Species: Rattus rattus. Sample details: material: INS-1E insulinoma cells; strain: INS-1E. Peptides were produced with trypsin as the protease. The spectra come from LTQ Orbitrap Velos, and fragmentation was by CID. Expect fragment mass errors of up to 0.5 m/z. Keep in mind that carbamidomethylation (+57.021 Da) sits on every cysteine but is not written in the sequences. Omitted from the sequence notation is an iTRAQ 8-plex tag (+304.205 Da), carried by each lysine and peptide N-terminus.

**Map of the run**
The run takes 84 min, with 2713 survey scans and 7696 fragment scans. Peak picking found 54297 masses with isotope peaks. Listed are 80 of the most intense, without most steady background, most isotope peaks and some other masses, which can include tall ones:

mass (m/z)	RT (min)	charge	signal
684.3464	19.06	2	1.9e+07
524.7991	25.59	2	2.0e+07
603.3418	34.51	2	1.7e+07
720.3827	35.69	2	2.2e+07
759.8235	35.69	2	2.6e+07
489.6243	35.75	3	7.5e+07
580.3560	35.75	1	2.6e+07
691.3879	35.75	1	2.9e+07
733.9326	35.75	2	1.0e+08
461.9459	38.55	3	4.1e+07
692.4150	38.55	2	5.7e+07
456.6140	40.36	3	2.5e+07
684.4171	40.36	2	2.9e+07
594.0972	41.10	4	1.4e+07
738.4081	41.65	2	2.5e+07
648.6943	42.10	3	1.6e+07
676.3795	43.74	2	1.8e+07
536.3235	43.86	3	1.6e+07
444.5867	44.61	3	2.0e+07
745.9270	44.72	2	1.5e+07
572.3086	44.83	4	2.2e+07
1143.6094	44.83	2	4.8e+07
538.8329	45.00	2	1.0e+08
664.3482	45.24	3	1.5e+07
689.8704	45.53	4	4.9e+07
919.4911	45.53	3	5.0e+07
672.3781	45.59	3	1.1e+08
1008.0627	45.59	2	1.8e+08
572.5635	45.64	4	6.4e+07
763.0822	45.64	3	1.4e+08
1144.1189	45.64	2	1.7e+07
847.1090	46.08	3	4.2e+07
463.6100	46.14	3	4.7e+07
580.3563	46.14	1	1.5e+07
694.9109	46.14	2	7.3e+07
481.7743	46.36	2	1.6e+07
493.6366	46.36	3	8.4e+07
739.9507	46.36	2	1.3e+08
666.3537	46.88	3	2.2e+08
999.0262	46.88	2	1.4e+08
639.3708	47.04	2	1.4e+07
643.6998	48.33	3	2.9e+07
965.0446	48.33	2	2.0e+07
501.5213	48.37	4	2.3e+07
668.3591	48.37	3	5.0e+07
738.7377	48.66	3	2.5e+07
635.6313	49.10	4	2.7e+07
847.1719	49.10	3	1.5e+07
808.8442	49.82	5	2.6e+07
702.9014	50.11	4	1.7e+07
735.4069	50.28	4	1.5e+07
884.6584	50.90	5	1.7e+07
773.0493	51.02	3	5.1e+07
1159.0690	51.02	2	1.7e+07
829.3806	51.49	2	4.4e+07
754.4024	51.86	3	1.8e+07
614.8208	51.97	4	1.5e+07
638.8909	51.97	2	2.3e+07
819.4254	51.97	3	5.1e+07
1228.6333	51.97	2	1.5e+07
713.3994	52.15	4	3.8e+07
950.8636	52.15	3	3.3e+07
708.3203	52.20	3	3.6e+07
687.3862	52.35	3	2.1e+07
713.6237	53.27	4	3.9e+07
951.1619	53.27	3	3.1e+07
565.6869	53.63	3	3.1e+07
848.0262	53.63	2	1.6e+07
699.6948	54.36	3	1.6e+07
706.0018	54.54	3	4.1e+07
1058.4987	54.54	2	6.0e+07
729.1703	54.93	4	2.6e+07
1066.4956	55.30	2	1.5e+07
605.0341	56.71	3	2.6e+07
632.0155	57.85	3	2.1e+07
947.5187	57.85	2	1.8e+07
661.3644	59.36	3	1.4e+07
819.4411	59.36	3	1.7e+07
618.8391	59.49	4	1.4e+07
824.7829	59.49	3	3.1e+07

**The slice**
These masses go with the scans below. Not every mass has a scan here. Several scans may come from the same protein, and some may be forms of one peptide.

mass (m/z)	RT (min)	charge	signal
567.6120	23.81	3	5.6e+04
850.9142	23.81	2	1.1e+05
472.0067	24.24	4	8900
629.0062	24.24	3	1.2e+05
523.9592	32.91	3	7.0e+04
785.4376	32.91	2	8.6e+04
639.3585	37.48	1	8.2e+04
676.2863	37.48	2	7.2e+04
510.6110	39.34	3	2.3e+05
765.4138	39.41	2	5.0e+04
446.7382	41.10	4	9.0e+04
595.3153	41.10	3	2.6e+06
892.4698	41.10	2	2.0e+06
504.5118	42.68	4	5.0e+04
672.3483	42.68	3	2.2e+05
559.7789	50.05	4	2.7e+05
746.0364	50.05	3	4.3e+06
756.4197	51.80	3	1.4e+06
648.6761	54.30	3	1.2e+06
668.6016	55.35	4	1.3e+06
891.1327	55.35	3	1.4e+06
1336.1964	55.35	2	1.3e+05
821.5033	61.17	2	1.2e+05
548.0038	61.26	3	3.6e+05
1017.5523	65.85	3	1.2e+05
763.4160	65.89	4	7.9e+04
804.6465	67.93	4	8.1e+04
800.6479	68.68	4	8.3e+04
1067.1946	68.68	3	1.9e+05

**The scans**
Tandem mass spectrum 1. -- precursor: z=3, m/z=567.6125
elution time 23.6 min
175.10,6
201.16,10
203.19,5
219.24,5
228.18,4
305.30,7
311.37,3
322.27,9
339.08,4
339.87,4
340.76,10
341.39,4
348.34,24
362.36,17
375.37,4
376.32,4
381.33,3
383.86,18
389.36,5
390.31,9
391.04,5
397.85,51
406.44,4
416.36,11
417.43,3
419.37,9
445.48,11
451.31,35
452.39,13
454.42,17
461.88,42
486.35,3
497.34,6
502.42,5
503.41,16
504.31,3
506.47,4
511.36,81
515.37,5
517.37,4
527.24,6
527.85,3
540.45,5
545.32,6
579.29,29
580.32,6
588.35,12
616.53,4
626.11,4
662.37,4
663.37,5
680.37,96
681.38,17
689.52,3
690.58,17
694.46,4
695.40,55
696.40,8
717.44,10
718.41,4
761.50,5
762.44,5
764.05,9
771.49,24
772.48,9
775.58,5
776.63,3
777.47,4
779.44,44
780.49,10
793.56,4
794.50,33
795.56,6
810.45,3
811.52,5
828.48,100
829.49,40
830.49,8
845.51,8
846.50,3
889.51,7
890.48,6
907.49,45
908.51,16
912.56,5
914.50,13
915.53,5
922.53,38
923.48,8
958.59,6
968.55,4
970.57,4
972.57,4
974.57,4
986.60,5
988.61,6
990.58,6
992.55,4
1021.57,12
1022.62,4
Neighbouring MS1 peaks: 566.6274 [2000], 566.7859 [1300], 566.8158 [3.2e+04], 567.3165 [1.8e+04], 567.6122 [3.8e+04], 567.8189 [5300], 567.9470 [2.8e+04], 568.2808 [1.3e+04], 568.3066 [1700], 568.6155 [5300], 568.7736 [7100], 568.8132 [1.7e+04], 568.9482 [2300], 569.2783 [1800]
Candidate sequences:
- NM(ox)EVQVTQEM(ox)R, probability 0.99
From: C-Jun-amino-terminal kinase-interacting protein 3 (Mapk8ip3, E9PSK7, Rattus norvegicus)
Labelled peaks: 175.10 (y1); 322.27 (y2); 340.76 (y5(2+)); 348.34 (b3(2+)); 390.31 (y6(2+)); 397.85 (b4(2+)); 419.37 (b1); 445.48 (y7-18(2+)); 451.31 (y3); 452.39 (y3 13C); 454.42 (y7(2+)); 461.88 (b5(2+)); 511.36 (b6(2+)); 579.29 (y4); 580.32 (y4 13C); 680.37 (y5); 681.38 (y5 13C); 690.58 (b9(2+)); 695.40 (b3); 696.40 (b3 13C); 764.05 (b10(2+)); 777.47 (b4-17); 779.44 (y6); 780.49 (y6 13C); 794.50 (b4); 795.56 (b4 13C); 907.49 (y7); 908.51 (y7 13C); 922.53 (b5); 923.48 (b5 13C); 1021.57 (b6); 1022.62 (b6 13C)

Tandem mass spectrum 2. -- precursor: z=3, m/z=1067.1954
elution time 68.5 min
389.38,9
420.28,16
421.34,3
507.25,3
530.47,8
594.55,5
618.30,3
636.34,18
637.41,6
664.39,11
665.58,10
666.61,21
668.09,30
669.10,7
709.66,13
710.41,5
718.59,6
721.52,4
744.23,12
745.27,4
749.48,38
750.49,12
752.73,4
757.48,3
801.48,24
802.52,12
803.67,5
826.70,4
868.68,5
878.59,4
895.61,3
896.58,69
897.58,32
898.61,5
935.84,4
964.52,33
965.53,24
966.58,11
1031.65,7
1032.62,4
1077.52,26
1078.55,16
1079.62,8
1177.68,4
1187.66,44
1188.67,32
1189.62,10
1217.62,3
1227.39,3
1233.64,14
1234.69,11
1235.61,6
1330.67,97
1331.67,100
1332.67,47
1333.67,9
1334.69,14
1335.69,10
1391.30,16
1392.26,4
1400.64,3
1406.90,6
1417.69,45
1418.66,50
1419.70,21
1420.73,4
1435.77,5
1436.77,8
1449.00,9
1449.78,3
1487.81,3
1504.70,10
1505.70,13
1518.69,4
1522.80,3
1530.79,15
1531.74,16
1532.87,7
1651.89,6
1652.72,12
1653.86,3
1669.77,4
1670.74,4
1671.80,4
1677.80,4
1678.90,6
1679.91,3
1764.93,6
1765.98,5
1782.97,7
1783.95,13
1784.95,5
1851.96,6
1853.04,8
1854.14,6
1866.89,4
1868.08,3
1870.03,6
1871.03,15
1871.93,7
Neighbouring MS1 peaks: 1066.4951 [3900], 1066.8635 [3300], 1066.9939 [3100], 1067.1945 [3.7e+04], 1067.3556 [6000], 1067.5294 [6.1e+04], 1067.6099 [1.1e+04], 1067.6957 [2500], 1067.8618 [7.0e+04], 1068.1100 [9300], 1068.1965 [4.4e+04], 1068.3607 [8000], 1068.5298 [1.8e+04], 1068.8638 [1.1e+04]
Candidate sequences:
- DSEIFYQFTSFLSPGVIYHCDLTR, probability 0.99
From: Prolyl endopeptidase (Prep, O70196, Rattus norvegicus)
Labelled peaks: 389.38 (y3); 420.28 (b1); 421.34 (b1 13C); 507.25 (b2); 618.30 (b3-18); 636.34 (b3); 637.41 (b3 13C); 664.39 (y5); 668.09 (b8(2+)); 709.66 (y12(2+)); 749.48 (b4); 750.49 (b4 13C); 801.48 (y6); 802.52 (y6 13C); 878.59 (b5-18); 896.58 (b5); 897.58 (b5 13C); 964.52 (y7); 965.53 (y7 13C); 1077.52 (y8); 1078.55 (y8 13C); 1187.66 (b7); 1188.67 (b7 13C); 1233.64 (y10); 1234.69 (y10 13C); 1330.67 (y11); 1331.67 (y11 13C); 1334.69 (b8); 1335.69 (b8 13C); 1417.69 (y12); 1418.66 (b9-17); 1419.70 (b9-17 13C); 1435.77 (b9); 1505.70 (b10-17); 1522.80 (b10); 1530.79 (y13); 1531.74 (y13 13C); 1651.89 (b11-18); 1652.72 (b11-17); 1653.86 (b11-17 13C); 1669.77 (b11); 1670.74 (b11 13C); 1677.80 (y14); 1782.97 (b12); 1851.96 (b13-18); 1853.04 (b13-18 13C); 1870.03 (b13)

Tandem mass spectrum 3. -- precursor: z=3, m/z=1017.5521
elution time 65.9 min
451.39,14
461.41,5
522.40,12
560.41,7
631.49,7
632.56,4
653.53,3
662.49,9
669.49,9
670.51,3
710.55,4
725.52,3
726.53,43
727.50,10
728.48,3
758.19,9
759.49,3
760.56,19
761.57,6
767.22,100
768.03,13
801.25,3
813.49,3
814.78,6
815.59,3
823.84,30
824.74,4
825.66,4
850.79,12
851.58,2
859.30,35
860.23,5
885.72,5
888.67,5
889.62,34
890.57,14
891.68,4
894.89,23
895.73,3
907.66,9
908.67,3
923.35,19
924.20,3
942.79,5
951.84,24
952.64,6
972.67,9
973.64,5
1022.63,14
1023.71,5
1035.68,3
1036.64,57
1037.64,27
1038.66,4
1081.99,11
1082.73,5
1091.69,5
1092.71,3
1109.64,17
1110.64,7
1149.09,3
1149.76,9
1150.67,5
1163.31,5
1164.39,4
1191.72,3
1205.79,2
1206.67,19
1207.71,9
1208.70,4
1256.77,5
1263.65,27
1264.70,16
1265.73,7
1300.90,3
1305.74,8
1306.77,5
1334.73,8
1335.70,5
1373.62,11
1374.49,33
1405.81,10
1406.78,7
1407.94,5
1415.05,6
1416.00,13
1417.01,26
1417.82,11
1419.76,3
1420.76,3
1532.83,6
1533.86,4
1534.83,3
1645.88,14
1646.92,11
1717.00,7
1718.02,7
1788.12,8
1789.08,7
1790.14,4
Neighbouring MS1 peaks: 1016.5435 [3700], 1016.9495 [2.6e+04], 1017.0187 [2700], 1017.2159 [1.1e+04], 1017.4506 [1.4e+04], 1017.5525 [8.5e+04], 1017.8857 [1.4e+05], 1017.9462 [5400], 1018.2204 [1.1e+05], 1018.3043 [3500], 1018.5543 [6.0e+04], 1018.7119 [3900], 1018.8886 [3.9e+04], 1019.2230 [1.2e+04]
Candidate sequences:
- GVVAEFDSPVNLIAAGGIFYGM(ox)AK, probability 0.99
From: ATP-binding cassette sub-family C member 3 (Abcc3, O88563, Rattus norvegicus)
Labelled peaks: 451.39 (y1); 461.41 (b2); 522.40 (y2); 560.41 (b3); 631.49 (b4); 669.49 (y3); 670.51 (y3 13C); 726.53 (y4); 727.50 (y4 13C); 758.19 (b12-18(2+)); 760.56 (b5); 761.57 (b5 13C); 767.22 (b12(2+)); 823.84 (b13(2+)); 859.30 (b14(2+)); 889.62 (y5); 890.57 (y5 13C); 894.89 (b15(2+)); 907.66 (b6); 908.67 (b6 13C); 923.35 (y15(2+) or b16(2+)); 951.84 (b17(2+)); 1022.63 (b7); 1023.71 (b7 13C); 1036.64 (y6); 1037.64 (y6 13C); 1081.99 (b19(2+)); 1091.69 (b8-18); 1092.71 (b8-18 13C); 1109.64 (b8); 1110.64 (b8 13C); 1149.76 (y7); 1150.67 (y7 13C); 1163.31 (b20(2+)); 1191.72 (b21(2+)); 1206.67 (y8 or b9); 1263.65 (y9); 1264.70 (y9 13C); 1300.90 (b23(2+)); 1305.74 (b10); 1306.77 (b10 13C); 1334.73 (y10); 1335.70 (y10 13C); 1405.81 (y11); 1406.78 (y11 13C); 1419.76 (b11); 1420.76 (b11 13C); 1532.83 (b12); 1533.86 (b12 13C); 1645.88 (b13); 1646.92 (b13 13C); 1717.00 (b14); 1718.02 (b14 13C); 1788.12 (b15); 1789.08 (b15 13C)

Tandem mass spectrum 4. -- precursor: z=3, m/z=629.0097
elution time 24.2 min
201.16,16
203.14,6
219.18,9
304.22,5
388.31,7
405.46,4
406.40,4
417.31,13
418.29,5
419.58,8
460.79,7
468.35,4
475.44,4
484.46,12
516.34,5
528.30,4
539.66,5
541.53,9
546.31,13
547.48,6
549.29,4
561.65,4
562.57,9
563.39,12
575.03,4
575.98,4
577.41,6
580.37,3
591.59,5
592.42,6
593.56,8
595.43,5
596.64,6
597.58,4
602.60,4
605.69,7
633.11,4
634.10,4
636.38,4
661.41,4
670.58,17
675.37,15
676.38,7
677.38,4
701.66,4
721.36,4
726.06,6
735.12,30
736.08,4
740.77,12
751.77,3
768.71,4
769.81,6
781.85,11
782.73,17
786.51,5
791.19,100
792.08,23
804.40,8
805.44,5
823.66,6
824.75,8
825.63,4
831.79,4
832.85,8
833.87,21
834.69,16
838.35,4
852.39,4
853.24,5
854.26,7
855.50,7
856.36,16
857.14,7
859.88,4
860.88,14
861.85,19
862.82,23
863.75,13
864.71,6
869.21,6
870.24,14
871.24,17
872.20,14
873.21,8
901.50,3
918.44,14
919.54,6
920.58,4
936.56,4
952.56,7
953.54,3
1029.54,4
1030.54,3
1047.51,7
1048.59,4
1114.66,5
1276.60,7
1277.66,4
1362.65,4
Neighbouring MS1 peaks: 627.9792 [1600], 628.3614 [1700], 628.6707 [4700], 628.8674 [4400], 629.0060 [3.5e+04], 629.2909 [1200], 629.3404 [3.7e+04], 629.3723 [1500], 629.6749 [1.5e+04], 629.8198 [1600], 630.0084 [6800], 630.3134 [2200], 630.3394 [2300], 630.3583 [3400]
Candidate sequences:
- TKENEEELER, probability 0.99
From: Phosphatidylinositol 4-kinase alpha (Pi4ka, O08662, Rattus norvegicus)
Labelled peaks: 304.22 (y2); 406.40 (b1); 417.31 (y3); 418.29 (y3 13C); 484.46 (b3(2+)); 528.30 (y4-18); 541.53 (b4(2+)); 546.31 (y4); 547.48 (y4 13C); 670.58 (b6(2+)); 675.37 (y5); 676.38 (y5 13C); 735.12 (b7(2+)); 740.77 (y9(2+)); 782.73 (b8-18(2+)); 791.19 (b8(2+)); 804.40 (y6); 805.44 (y6 13C); 856.36 (b9(2+)); 918.44 (y7); 919.54 (y7 13C); 1047.51 (y8); 1048.59 (y8 13C)

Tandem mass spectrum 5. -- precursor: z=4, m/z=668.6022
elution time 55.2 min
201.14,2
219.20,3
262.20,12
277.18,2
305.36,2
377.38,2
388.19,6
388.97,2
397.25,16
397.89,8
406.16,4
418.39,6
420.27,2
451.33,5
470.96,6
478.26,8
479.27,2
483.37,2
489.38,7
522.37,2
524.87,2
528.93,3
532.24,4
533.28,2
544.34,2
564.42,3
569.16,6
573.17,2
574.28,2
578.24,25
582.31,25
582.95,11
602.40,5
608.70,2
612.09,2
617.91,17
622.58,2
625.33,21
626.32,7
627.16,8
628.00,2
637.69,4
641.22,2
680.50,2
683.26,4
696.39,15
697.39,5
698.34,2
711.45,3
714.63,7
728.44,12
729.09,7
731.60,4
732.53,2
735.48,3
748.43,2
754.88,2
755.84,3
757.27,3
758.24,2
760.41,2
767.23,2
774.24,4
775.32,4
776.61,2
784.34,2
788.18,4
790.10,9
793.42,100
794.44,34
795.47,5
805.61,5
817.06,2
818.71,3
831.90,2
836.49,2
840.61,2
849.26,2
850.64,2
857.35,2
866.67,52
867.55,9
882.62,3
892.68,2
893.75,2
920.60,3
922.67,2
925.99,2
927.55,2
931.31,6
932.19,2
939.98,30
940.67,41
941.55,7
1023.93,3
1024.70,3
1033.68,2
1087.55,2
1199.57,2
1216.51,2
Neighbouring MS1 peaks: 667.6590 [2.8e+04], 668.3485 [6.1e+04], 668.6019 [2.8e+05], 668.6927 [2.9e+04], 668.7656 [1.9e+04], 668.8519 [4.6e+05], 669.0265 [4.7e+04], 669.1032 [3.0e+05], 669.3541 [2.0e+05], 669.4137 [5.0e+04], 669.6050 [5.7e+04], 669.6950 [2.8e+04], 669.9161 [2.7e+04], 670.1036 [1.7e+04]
Candidate sequences:
- LALEKYEEM(ox)FPAFTDSR, probability 0.99
From: Beta-soluble NSF attachment protein (Napb, P85969, Rattus norvegicus)
Labelled peaks: 262.20 (y2); 397.25 (y7(2+)); 418.39 (b1); 470.96 (y8(2+)); 478.26 (y4); 479.27 (y4 13C); 489.38 (b2); 544.34 (y9(2+)); 582.31 (b5(2+)); 602.40 (b3); 625.33 (y5); 626.32 (y5 13C); 696.39 (y6); 697.39 (y6 13C); 728.44 (b7(2+) or y15(3+)); 731.60 (b4); 732.53 (b4 13C); 793.42 (y7); 794.44 (y7 13C); 866.67 (b9(2+)); 939.98 (b10(2+)); 1087.55 (y9)

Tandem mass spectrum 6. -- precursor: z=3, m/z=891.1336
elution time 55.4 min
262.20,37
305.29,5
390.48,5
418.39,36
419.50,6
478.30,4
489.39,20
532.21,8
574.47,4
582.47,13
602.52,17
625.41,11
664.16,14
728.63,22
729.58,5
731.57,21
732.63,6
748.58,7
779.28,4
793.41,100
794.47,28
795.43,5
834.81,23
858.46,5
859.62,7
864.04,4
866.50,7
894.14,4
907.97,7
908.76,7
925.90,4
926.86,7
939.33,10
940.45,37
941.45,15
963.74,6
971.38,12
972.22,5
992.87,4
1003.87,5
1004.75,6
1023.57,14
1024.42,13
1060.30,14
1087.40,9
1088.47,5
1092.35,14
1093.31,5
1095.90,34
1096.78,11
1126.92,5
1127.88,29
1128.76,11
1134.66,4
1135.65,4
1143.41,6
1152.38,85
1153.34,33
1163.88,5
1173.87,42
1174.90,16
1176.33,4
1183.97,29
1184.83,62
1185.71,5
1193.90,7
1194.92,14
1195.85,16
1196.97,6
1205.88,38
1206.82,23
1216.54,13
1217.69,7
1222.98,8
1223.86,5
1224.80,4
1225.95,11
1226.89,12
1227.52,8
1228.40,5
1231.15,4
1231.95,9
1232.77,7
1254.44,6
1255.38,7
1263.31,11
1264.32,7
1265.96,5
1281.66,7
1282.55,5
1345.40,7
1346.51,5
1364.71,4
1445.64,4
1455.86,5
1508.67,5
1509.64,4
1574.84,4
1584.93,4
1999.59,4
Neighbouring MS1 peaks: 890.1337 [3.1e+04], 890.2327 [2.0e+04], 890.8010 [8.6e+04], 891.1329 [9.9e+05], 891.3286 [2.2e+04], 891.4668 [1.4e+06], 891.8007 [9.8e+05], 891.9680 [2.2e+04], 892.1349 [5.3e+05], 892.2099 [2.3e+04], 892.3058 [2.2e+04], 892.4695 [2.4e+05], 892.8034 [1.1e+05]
The same neutral mass as scan 5, in a different charge state and at about the same time. Shared peaks include that scan's b4, b5(2+), b9(2+), y2, y4, y5, y7 and y9.
Candidate sequences:
- LALEKYEEM(ox)FPAFTDSR, probability 0.99
From: Beta-soluble NSF attachment protein (Napb, P85969, Rattus norvegicus)
Labelled peaks: 262.20 (y2); 418.39 (b1); 419.50 (b1 13C); 478.30 (y4); 489.39 (b2); 574.47 (a3); 582.47 (b5(2+)); 602.52 (b3); 625.41 (y5); 664.16 (b6(2+)); 728.63 (b7(2+) or y15(3+)); 731.57 (b4); 732.63 (b4 13C); 793.41 (y7); 794.47 (y7 13C); 866.50 (b9(2+)); 940.45 (y8); 941.45 (y8 13C); 971.38 (y13(2+)); 1087.40 (y9); 1088.47 (y9 13C); 1092.35 (y15(2+)); 1127.88 (y16(2+)); 1163.88 (b5); 1205.88 (b15(2+)); 1216.54 (y10); 1217.69 (y10 13C); 1455.86 (b7); 1508.67 (y12); 1509.64 (y12 13C); 1584.93 (b8)

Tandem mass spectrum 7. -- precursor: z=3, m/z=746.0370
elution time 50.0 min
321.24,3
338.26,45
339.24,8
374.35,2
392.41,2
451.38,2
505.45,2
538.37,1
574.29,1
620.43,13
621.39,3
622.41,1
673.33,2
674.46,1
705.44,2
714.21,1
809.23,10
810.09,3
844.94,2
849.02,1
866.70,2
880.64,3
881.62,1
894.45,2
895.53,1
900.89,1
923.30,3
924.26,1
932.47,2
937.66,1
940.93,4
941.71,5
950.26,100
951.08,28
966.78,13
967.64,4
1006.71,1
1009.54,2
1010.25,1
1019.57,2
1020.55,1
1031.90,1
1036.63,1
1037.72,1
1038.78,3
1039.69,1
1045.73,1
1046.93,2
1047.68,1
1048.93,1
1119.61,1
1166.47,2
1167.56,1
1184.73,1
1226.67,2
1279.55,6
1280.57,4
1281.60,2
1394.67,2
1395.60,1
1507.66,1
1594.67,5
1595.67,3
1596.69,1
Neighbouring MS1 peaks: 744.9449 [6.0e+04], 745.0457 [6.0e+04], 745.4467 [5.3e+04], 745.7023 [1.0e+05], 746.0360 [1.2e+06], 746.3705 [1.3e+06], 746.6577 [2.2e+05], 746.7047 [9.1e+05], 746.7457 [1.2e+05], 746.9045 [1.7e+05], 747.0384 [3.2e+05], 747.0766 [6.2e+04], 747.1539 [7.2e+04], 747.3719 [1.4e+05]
Candidate sequences:
- SLDLFGCEVTNRSDYR, probability 0.99
From: Acidic leucine-rich nuclear phosphoprotein 32 family member B (Anp32b, Q9EST6, Rattus norvegicus)
Labelled peaks: 321.24 (y2-17); 338.26 (y2); 620.43 (b3); 621.39 (b3 13C); 809.23 (y13(2+)); 866.70 (y14(2+)); 880.64 (b5); 881.62 (b5 13C); 894.45 (y7-17); 895.53 (y7-17 13C); 923.30 (y15(2+)); 940.93 (b14-18(2+)); 950.26 (b14(2+)); 1226.67 (b8)

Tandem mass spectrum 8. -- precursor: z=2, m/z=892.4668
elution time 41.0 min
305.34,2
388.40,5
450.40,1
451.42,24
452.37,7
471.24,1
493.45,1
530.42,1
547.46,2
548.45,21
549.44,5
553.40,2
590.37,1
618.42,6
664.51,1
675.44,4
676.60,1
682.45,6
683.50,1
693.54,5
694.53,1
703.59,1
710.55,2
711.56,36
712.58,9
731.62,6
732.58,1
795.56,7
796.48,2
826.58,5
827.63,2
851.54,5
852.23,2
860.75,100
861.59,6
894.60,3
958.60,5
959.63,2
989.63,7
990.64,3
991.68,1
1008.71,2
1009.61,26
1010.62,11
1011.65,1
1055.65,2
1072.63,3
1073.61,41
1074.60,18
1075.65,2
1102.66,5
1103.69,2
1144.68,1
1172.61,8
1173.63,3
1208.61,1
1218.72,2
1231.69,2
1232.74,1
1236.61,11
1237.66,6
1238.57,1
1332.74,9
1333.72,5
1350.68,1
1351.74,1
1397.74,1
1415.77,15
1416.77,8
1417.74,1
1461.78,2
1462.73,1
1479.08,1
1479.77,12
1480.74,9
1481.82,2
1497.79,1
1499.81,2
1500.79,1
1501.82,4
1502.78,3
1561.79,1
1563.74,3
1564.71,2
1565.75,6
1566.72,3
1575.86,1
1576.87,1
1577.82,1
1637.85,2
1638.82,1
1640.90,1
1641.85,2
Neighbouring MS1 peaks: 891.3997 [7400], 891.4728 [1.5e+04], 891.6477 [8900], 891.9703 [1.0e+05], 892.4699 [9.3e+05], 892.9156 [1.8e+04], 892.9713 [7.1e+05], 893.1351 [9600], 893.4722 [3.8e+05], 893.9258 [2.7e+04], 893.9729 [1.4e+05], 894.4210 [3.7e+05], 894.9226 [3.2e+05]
Candidate sequences:
- M(ox)TELYDYPK, probability 0.90
From: Prolyl endopeptidase (Prep, O70196, Rattus norvegicus)
Labelled peaks: 451.42 (y1); 452.37 (b1); 548.45 (y2); 549.44 (y2 13C); 682.45 (b3); 683.50 (b3 13C); 693.54 (y3-18); 711.56 (y3); 712.58 (y3 13C); 795.56 (b4); 796.48 (b4 13C); 826.58 (y4); 827.63 (y4 13C); 958.60 (b5); 959.63 (b5 13C); 989.63 (y5); 990.64 (y5 13C); 1073.61 (b6); 1074.60 (b6 13C); 1102.66 (y6); 1103.69 (y6 13C); 1231.69 (y7); 1232.74 (y7 13C); 1236.61 (b7); 1237.66 (b7 13C); 1332.74 (y8); 1333.72 (b8)

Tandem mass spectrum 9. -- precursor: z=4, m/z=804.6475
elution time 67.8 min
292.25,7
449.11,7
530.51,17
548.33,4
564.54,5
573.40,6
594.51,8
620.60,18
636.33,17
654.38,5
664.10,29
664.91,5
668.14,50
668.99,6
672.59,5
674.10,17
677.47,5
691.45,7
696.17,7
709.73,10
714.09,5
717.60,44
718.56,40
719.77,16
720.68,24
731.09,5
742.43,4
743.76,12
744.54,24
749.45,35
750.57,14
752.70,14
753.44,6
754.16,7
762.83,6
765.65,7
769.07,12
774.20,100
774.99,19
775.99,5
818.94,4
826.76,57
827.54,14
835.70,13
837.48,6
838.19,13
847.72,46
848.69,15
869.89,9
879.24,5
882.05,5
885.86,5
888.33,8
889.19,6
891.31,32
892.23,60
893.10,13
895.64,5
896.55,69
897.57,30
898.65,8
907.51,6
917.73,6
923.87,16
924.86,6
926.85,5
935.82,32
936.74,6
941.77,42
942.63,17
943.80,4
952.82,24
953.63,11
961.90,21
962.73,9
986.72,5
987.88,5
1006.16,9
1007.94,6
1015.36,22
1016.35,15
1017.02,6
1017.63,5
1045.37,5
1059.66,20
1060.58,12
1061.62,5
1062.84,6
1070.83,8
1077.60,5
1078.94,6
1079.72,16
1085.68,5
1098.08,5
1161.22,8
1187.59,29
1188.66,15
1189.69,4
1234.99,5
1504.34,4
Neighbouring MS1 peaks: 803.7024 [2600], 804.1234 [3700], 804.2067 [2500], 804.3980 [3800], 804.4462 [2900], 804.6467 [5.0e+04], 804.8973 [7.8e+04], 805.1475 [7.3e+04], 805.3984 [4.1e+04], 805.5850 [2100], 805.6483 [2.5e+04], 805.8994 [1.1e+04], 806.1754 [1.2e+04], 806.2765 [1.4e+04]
Compared with scan 2, this peptide measures about 16.00 Da heavier. Shared peaks include that scan's b3, b4, b5, b7, b8(2+) and y8. Moved by the same mass, divided by the ion's charge: scan 2's y12(2+) to 717.60.
Candidate sequences:
- DSEIFYQFTSFLSP(ox)GVIYHCDLTR, probability 0.75
- other, probability 0.25
From: Prolyl endopeptidase (Prep, O70196, Rattus norvegicus), if the peptide is right
Labelled peaks: 594.51 (y15(3+) or b7(2+)); 636.33 (b3); 668.14 (b8(2+)); 674.10 (y11(2+)); 717.60 (y12(2+)); 749.45 (b4); 750.57 (b4 13C); 774.20 (y13(2+) or y19(3+)); 847.72 (y14(2+)); 891.31 (y15(2+)); 892.23 (b12(2+)); 896.55 (b5); 897.57 (b5 13C); 935.82 (b13(2+)); 941.77 (y16(2+)); 1006.16 (y17-18(2+)); 1015.36 (y17(2+)); 1059.66 (b6); 1060.58 (b6 13C); 1077.60 (y8); 1187.59 (b7); 1188.66 (b7 13C)

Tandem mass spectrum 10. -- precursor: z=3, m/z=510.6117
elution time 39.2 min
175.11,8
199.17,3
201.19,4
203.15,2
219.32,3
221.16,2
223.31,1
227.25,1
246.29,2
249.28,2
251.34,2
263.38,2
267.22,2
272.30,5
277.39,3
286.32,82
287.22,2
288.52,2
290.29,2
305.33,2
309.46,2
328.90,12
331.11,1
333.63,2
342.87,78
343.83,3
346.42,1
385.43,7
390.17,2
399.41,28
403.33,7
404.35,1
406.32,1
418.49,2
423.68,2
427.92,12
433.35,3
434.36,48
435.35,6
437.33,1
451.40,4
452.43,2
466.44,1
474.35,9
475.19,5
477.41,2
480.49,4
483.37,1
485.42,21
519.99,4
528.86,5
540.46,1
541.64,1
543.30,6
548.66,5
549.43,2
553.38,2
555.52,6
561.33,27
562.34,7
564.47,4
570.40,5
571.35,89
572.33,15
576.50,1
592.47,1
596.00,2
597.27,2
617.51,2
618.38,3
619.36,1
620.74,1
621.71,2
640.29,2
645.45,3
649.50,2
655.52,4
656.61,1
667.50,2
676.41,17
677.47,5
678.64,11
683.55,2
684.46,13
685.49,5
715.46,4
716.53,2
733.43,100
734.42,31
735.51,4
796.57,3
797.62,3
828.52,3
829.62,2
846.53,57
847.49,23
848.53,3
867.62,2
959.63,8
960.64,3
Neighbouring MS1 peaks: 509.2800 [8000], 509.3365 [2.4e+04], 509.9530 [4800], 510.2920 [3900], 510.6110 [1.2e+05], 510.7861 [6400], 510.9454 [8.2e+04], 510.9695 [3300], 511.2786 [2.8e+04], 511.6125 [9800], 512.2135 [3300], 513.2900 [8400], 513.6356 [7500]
Candidate sequences:
- EHLLGDSAIDR, probability 0.99
From: Actin-histidine N-methyltransferase (Setd3, G3V6U9, Rattus norvegicus)
Labelled peaks: 175.11 (y1); 286.32 (b2(2+)); 290.29 (y2); 342.87 (b3(2+)); 399.41 (b4(2+)); 403.33 (y3); 404.35 (y3 13C); 427.92 (b5(2+)); 434.36 (b1); 435.35 (b1 13C); 474.35 (y4); 480.49 (y9(2+)); 485.42 (b6(2+)); 528.86 (b7(2+)); 561.33 (y5); 562.34 (y5 13C); 564.47 (b8(2+)); 571.35 (b2); 572.33 (b2 13C); 676.41 (y6); 677.47 (y6 13C); 678.64 (b10(2+)); 684.46 (b3); 685.49 (b3 13C); 715.46 (y7-18); 716.53 (y7-18 13C); 733.43 (y7); 734.42 (y7 13C); 797.62 (b4); 828.52 (y8-18); 829.62 (y8-18 13C); 846.53 (y8); 847.49 (y8 13C); 959.63 (y9); 960.64 (y9 13C)

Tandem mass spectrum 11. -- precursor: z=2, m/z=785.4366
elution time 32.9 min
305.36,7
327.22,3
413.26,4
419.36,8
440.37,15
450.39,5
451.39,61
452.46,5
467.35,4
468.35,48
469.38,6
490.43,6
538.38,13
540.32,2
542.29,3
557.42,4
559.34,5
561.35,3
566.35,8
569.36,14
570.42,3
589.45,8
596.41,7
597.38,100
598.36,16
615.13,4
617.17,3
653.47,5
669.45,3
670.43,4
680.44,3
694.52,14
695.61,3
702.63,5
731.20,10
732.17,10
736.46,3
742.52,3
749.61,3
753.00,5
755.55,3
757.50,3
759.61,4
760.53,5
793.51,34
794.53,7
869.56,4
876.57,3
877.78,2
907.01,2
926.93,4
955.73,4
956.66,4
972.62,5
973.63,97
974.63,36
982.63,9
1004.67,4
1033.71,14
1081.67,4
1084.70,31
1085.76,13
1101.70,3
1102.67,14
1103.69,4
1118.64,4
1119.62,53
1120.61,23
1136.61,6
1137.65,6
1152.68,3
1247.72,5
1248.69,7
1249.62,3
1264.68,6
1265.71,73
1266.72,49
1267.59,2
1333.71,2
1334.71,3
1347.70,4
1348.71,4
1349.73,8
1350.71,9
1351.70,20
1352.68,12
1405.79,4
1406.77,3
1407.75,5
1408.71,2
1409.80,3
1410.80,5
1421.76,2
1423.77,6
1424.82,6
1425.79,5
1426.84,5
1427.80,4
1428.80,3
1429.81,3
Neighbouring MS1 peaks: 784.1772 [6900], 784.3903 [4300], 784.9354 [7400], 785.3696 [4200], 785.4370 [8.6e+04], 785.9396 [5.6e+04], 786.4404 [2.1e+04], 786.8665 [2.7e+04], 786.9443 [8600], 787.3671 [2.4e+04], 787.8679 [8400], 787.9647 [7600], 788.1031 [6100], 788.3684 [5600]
Candidate sequences:
- YEPVPNDK, probability 0.99
From: Shiftless antiviral inhibitor of ribosomal frameshifting protein homolog (Shfl, Q5RJN4, Rattus norvegicus)
Labelled peaks: 440.37 (a1); 451.39 (y1); 452.46 (y1 13C); 468.35 (b1); 469.38 (b1 13C); 566.35 (y2); 569.36 (a2); 597.38 (b2); 598.36 (b2 13C); 680.44 (y3); 694.52 (b3); 695.61 (b3 13C); 760.53 (y4-17); 793.51 (b4); 794.53 (b4 13C); 876.57 (y5); 973.63 (y6); 974.63 (y6 13C); 1004.67 (b6); 1101.70 (b7-18); 1102.67 (y7); 1103.69 (y7 13C); 1119.62 (b7); 1120.61 (b7 13C)

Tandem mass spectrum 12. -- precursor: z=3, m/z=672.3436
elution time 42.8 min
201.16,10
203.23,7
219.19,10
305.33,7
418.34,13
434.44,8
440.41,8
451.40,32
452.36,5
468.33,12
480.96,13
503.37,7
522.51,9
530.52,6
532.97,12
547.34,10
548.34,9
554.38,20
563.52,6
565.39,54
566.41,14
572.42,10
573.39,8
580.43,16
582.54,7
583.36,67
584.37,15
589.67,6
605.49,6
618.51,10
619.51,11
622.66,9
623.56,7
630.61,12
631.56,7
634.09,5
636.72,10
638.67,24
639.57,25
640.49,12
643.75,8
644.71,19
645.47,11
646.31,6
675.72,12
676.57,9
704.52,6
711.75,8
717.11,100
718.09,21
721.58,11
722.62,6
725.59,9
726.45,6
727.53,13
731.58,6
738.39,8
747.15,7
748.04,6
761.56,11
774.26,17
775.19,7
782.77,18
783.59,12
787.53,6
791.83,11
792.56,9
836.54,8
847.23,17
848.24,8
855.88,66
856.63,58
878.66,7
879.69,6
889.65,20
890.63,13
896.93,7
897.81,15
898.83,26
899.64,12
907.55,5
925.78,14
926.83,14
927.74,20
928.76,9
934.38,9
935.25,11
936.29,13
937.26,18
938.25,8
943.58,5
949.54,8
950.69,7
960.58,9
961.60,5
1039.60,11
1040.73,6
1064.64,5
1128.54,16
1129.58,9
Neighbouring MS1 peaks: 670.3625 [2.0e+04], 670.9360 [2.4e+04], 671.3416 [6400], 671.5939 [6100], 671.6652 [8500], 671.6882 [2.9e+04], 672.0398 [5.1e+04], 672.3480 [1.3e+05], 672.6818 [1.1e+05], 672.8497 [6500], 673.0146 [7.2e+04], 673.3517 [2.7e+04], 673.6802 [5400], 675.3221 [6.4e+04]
Candidate sequences:
- YDGFRESEFEK, probability 0.90
From: FACT complex subunit SSRP1 (Ssrp1, Q04931, Rattus norvegicus)
Labelled peaks: 434.44 (y1-17); 440.41 (a1); 451.40 (y1); 452.36 (y1 13C); 468.33 (b1); 565.39 (b2-18); 566.41 (b2-18 13C); 580.43 (y2); 583.36 (b2); 584.37 (b2 13C); 717.11 (y9(2+)); 727.53 (y3); 787.53 (b4); 856.63 (y4)

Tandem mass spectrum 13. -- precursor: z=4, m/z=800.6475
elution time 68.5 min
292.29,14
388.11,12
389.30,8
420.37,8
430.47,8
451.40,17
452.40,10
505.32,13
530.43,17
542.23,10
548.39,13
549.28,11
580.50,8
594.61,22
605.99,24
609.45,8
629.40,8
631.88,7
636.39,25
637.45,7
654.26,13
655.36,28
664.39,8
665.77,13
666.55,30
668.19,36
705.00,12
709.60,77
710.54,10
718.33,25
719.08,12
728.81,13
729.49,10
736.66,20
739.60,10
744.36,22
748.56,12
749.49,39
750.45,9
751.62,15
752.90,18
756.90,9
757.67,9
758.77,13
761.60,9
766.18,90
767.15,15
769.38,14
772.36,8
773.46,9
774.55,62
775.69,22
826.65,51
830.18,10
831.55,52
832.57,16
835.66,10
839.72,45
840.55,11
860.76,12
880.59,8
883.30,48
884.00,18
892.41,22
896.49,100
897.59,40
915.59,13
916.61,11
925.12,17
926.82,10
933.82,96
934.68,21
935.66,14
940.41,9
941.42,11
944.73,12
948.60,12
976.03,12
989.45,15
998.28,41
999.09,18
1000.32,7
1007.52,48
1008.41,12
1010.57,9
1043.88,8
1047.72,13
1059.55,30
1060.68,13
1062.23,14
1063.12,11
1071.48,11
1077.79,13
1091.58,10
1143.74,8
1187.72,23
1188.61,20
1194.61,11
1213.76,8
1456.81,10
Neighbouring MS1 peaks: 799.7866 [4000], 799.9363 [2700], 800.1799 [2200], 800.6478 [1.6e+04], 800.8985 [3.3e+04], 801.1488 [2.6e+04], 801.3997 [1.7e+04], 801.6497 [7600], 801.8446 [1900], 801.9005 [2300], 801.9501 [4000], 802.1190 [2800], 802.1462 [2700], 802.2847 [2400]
Same neutral mass as scan 2, at another charge and at about the same time. Recurring here: scan 2's b1, b3, b4, b5, b7, y3, y5 and y12(2+).
Candidate sequences:
- DSEIFYQFTSFLSPGVIYHCDLTR, probability 0.99
From: Prolyl endopeptidase (Prep, O70196, Rattus norvegicus)
Labelled peaks: 389.30 (y3); 420.37 (b1); 636.39 (b3); 637.45 (b3 13C); 664.39 (y5); 709.60 (y12(2+)); 749.49 (b4); 750.45 (b4 13C); 766.18 (y13(2+)); 839.72 (y14(2+)); 883.30 (y15(2+)); 896.49 (b5); 897.59 (b5 13C); 933.82 (y16(2+)); 1059.55 (b6); 1060.68 (b6 13C); 1062.23 (b16(2+) or y18-18(2+)); 1143.74 (y19-18(2+)); 1187.72 (b7); 1188.61 (b7 13C)

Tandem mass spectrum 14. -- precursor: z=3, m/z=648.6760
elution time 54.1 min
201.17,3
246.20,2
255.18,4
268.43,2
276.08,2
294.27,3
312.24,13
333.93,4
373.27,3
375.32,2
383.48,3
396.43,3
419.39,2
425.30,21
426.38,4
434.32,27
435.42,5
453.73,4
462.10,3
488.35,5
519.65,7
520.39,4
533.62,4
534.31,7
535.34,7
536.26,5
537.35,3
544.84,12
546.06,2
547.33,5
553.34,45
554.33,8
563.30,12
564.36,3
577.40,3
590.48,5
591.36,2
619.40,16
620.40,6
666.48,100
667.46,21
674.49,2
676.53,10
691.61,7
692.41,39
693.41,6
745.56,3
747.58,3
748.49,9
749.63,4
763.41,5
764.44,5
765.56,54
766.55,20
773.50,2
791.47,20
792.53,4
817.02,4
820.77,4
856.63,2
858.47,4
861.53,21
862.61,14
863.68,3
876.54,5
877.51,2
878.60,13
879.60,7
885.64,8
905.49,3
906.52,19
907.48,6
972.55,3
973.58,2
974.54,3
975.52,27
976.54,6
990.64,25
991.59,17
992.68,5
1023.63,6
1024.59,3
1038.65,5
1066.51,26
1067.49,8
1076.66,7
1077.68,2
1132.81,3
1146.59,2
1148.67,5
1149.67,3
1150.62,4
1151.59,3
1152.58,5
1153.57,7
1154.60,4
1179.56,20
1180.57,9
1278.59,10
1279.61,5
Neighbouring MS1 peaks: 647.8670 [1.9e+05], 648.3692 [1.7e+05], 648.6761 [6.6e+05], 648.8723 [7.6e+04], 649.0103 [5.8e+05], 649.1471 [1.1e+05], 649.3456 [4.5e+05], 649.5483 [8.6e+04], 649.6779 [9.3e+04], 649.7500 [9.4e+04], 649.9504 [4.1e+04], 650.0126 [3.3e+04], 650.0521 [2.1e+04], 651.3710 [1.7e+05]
Candidate sequences:
- EEEVDCLVLQLHR, probability 0.99
From: MIF4G domain-containing protein (Mif4gd, Q6AXU7, Rattus norvegicus)
Labelled peaks: 312.24 (y2); 383.48 (y6(2+)); 425.30 (y3); 426.38 (y3 13C); 434.32 (b1); 435.42 (b1 13C); 553.34 (y4); 554.33 (y4 13C); 563.30 (b2); 564.36 (b2 13C); 577.40 (y9(2+)); 666.48 (y5); 667.46 (y5 13C); 691.61 (y11(2+)); 692.41 (b3); 693.41 (b3 13C); 748.49 (y6-17); 749.63 (y6-17 13C); 765.56 (y6); 766.55 (y6 13C); 791.47 (b4); 792.53 (b4 13C); 817.02 (b11(2+)); 878.60 (y7); 879.60 (y7 13C); 885.64 (b12(2+)); 906.52 (b5); 907.48 (b5 13C); 1038.65 (y8); 1066.51 (b6); 1067.49 (b6 13C); 1153.57 (y9); 1154.60 (y9 13C); 1179.56 (b7); 1180.57 (b7 13C); 1278.59 (b8); 1279.61 (b8 13C)

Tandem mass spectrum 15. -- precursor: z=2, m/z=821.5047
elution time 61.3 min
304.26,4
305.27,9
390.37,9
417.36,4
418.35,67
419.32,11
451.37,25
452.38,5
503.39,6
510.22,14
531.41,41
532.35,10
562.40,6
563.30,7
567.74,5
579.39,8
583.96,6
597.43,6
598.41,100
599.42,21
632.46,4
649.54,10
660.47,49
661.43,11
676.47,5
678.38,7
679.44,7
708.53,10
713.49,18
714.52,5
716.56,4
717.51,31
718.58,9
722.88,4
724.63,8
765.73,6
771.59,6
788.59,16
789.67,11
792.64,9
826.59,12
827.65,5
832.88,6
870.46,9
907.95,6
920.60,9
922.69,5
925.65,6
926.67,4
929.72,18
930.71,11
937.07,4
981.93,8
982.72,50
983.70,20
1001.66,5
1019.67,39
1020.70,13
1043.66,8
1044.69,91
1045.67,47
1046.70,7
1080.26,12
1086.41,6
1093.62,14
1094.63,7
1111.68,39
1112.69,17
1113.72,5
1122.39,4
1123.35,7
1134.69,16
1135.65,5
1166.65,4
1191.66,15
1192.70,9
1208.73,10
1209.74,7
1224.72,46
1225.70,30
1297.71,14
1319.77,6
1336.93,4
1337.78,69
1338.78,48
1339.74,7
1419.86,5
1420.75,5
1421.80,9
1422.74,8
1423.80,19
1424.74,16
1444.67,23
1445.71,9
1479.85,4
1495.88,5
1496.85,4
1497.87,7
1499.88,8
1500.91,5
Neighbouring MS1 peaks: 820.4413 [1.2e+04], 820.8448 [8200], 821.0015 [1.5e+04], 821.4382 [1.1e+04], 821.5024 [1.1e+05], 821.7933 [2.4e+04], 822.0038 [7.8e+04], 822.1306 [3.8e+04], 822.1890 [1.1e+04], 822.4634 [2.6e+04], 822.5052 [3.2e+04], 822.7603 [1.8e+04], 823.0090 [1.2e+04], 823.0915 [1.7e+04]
Candidate sequences:
- LIEGVLDFK, probability 0.99
From: Carnitine O-acetyltransferase (Crat, Q704S8, Rattus norvegicus)
Labelled peaks: 390.37 (a1); 418.35 (b1); 419.32 (b1 13C); 451.37 (y1); 452.38 (y1 13C); 503.39 (a2); 531.41 (b2); 532.35 (b2 13C); 598.41 (y2); 599.42 (y2 13C); 632.46 (a3); 660.47 (b3); 661.43 (b3 13C); 713.49 (y3); 714.52 (y3 13C); 717.51 (b4); 718.58 (b4 13C); 788.59 (a5); 826.59 (y4); 827.65 (y4 13C); 925.65 (y5); 926.67 (y5 13C); 929.72 (b6); 930.71 (b6 13C); 982.72 (y6); 983.70 (y6 13C); 1044.69 (b7); 1045.67 (b7 13C); 1093.62 (y7-18); 1111.68 (y7); 1112.69 (y7 13C); 1191.66 (b8); 1192.70 (b8 13C); 1224.72 (y8); 1225.70 (y8 13C)

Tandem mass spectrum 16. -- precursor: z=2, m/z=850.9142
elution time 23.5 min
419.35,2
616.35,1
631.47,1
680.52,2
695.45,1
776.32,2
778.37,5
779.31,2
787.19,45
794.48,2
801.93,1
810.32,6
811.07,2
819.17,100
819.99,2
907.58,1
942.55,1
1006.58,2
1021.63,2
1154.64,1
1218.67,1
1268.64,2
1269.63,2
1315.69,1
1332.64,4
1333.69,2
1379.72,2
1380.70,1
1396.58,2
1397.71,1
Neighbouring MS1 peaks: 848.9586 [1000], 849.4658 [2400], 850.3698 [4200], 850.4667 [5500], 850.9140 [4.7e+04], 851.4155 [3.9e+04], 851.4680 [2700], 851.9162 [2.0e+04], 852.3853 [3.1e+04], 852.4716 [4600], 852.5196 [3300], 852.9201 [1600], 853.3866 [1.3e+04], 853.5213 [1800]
Candidate sequences:
- NM(ox)EVQVTQEM(ox)R, probability 0.90
From: C-Jun-amino-terminal kinase-interacting protein 3 (Mapk8ip3, E9PSK7, Rattus norvegicus)
Labelled peaks: 1021.63 (b6); 1379.72 (b9); 1380.70 (b9 13C)

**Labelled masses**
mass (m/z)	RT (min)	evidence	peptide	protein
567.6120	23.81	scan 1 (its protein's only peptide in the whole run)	NM(ox)EVQVTQEM(ox)R	Mapk8ip3 (rests on one peptide)
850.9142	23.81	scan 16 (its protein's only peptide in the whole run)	NM(ox)EVQVTQEM(ox)R	Mapk8ip3 (rests on one peptide)
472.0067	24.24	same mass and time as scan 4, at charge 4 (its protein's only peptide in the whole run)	TKENEEELER	Pi4ka (rests on one peptide)
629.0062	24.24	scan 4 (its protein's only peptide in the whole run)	TKENEEELER	Pi4ka (rests on one peptide)
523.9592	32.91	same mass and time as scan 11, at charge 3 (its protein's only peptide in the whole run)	YEPVPNDK	Shfl (rests on one peptide)
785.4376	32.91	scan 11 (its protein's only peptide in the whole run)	YEPVPNDK	Shfl (rests on one peptide)
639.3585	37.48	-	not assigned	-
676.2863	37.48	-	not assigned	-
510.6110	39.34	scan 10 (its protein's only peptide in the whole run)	EHLLGDSAIDR	Setd3 (rests on one peptide)
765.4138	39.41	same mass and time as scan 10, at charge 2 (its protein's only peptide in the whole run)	EHLLGDSAIDR	Setd3 (rests on one peptide)
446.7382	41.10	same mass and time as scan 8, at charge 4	M(ox)TELYDYPK	Prep
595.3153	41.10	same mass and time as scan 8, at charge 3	M(ox)TELYDYPK	Prep
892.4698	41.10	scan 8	M(ox)TELYDYPK	Prep
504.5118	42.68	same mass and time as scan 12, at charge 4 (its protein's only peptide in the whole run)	YDGFRESEFEK	Ssrp1 (rests on one peptide)
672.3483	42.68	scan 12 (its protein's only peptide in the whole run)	YDGFRESEFEK	Ssrp1 (rests on one peptide)
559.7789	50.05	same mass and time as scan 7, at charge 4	SLDLFGCEVTNRSDYR	Anp32b
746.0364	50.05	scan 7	SLDLFGCEVTNRSDYR	Anp32b
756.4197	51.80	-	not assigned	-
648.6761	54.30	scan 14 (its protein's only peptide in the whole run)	EEEVDCLVLQLHR	Mif4gd (rests on one peptide)
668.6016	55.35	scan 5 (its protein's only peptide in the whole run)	LALEKYEEM(ox)FPAFTDSR	Napb (rests on one peptide)
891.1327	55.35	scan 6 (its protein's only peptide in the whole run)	LALEKYEEM(ox)FPAFTDSR	Napb (rests on one peptide)
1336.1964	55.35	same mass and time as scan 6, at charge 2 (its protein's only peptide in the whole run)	LALEKYEEM(ox)FPAFTDSR	Napb (rests on one peptide)
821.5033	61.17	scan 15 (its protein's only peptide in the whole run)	LIEGVLDFK	Crat (rests on one peptide)
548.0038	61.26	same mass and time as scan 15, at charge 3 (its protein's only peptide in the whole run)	LIEGVLDFK	Crat (rests on one peptide)
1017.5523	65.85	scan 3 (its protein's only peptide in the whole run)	GVVAEFDSPVNLIAAGGIFYGM(ox)AK	Abcc3 (rests on one peptide)
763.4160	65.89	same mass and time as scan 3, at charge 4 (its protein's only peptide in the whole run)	GVVAEFDSPVNLIAAGGIFYGM(ox)AK	Abcc3 (rests on one peptide)
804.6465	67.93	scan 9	DSEIFYQFTSFLSP(ox)GVIYHCDLTR (uncertain)	Prep, if the peptide is right
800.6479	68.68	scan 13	DSEIFYQFTSFLSPGVIYHCDLTR	Prep
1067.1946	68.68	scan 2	DSEIFYQFTSFLSPGVIYHCDLTR	Prep

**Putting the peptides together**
- Scans 2, 8 and 13: 2 peptides of Prolyl endopeptidase (Prep, O70196, Rattus norvegicus). These scans cover residues 67-75 and 391-414 of its 710 residues. Scan 9 may belong here too.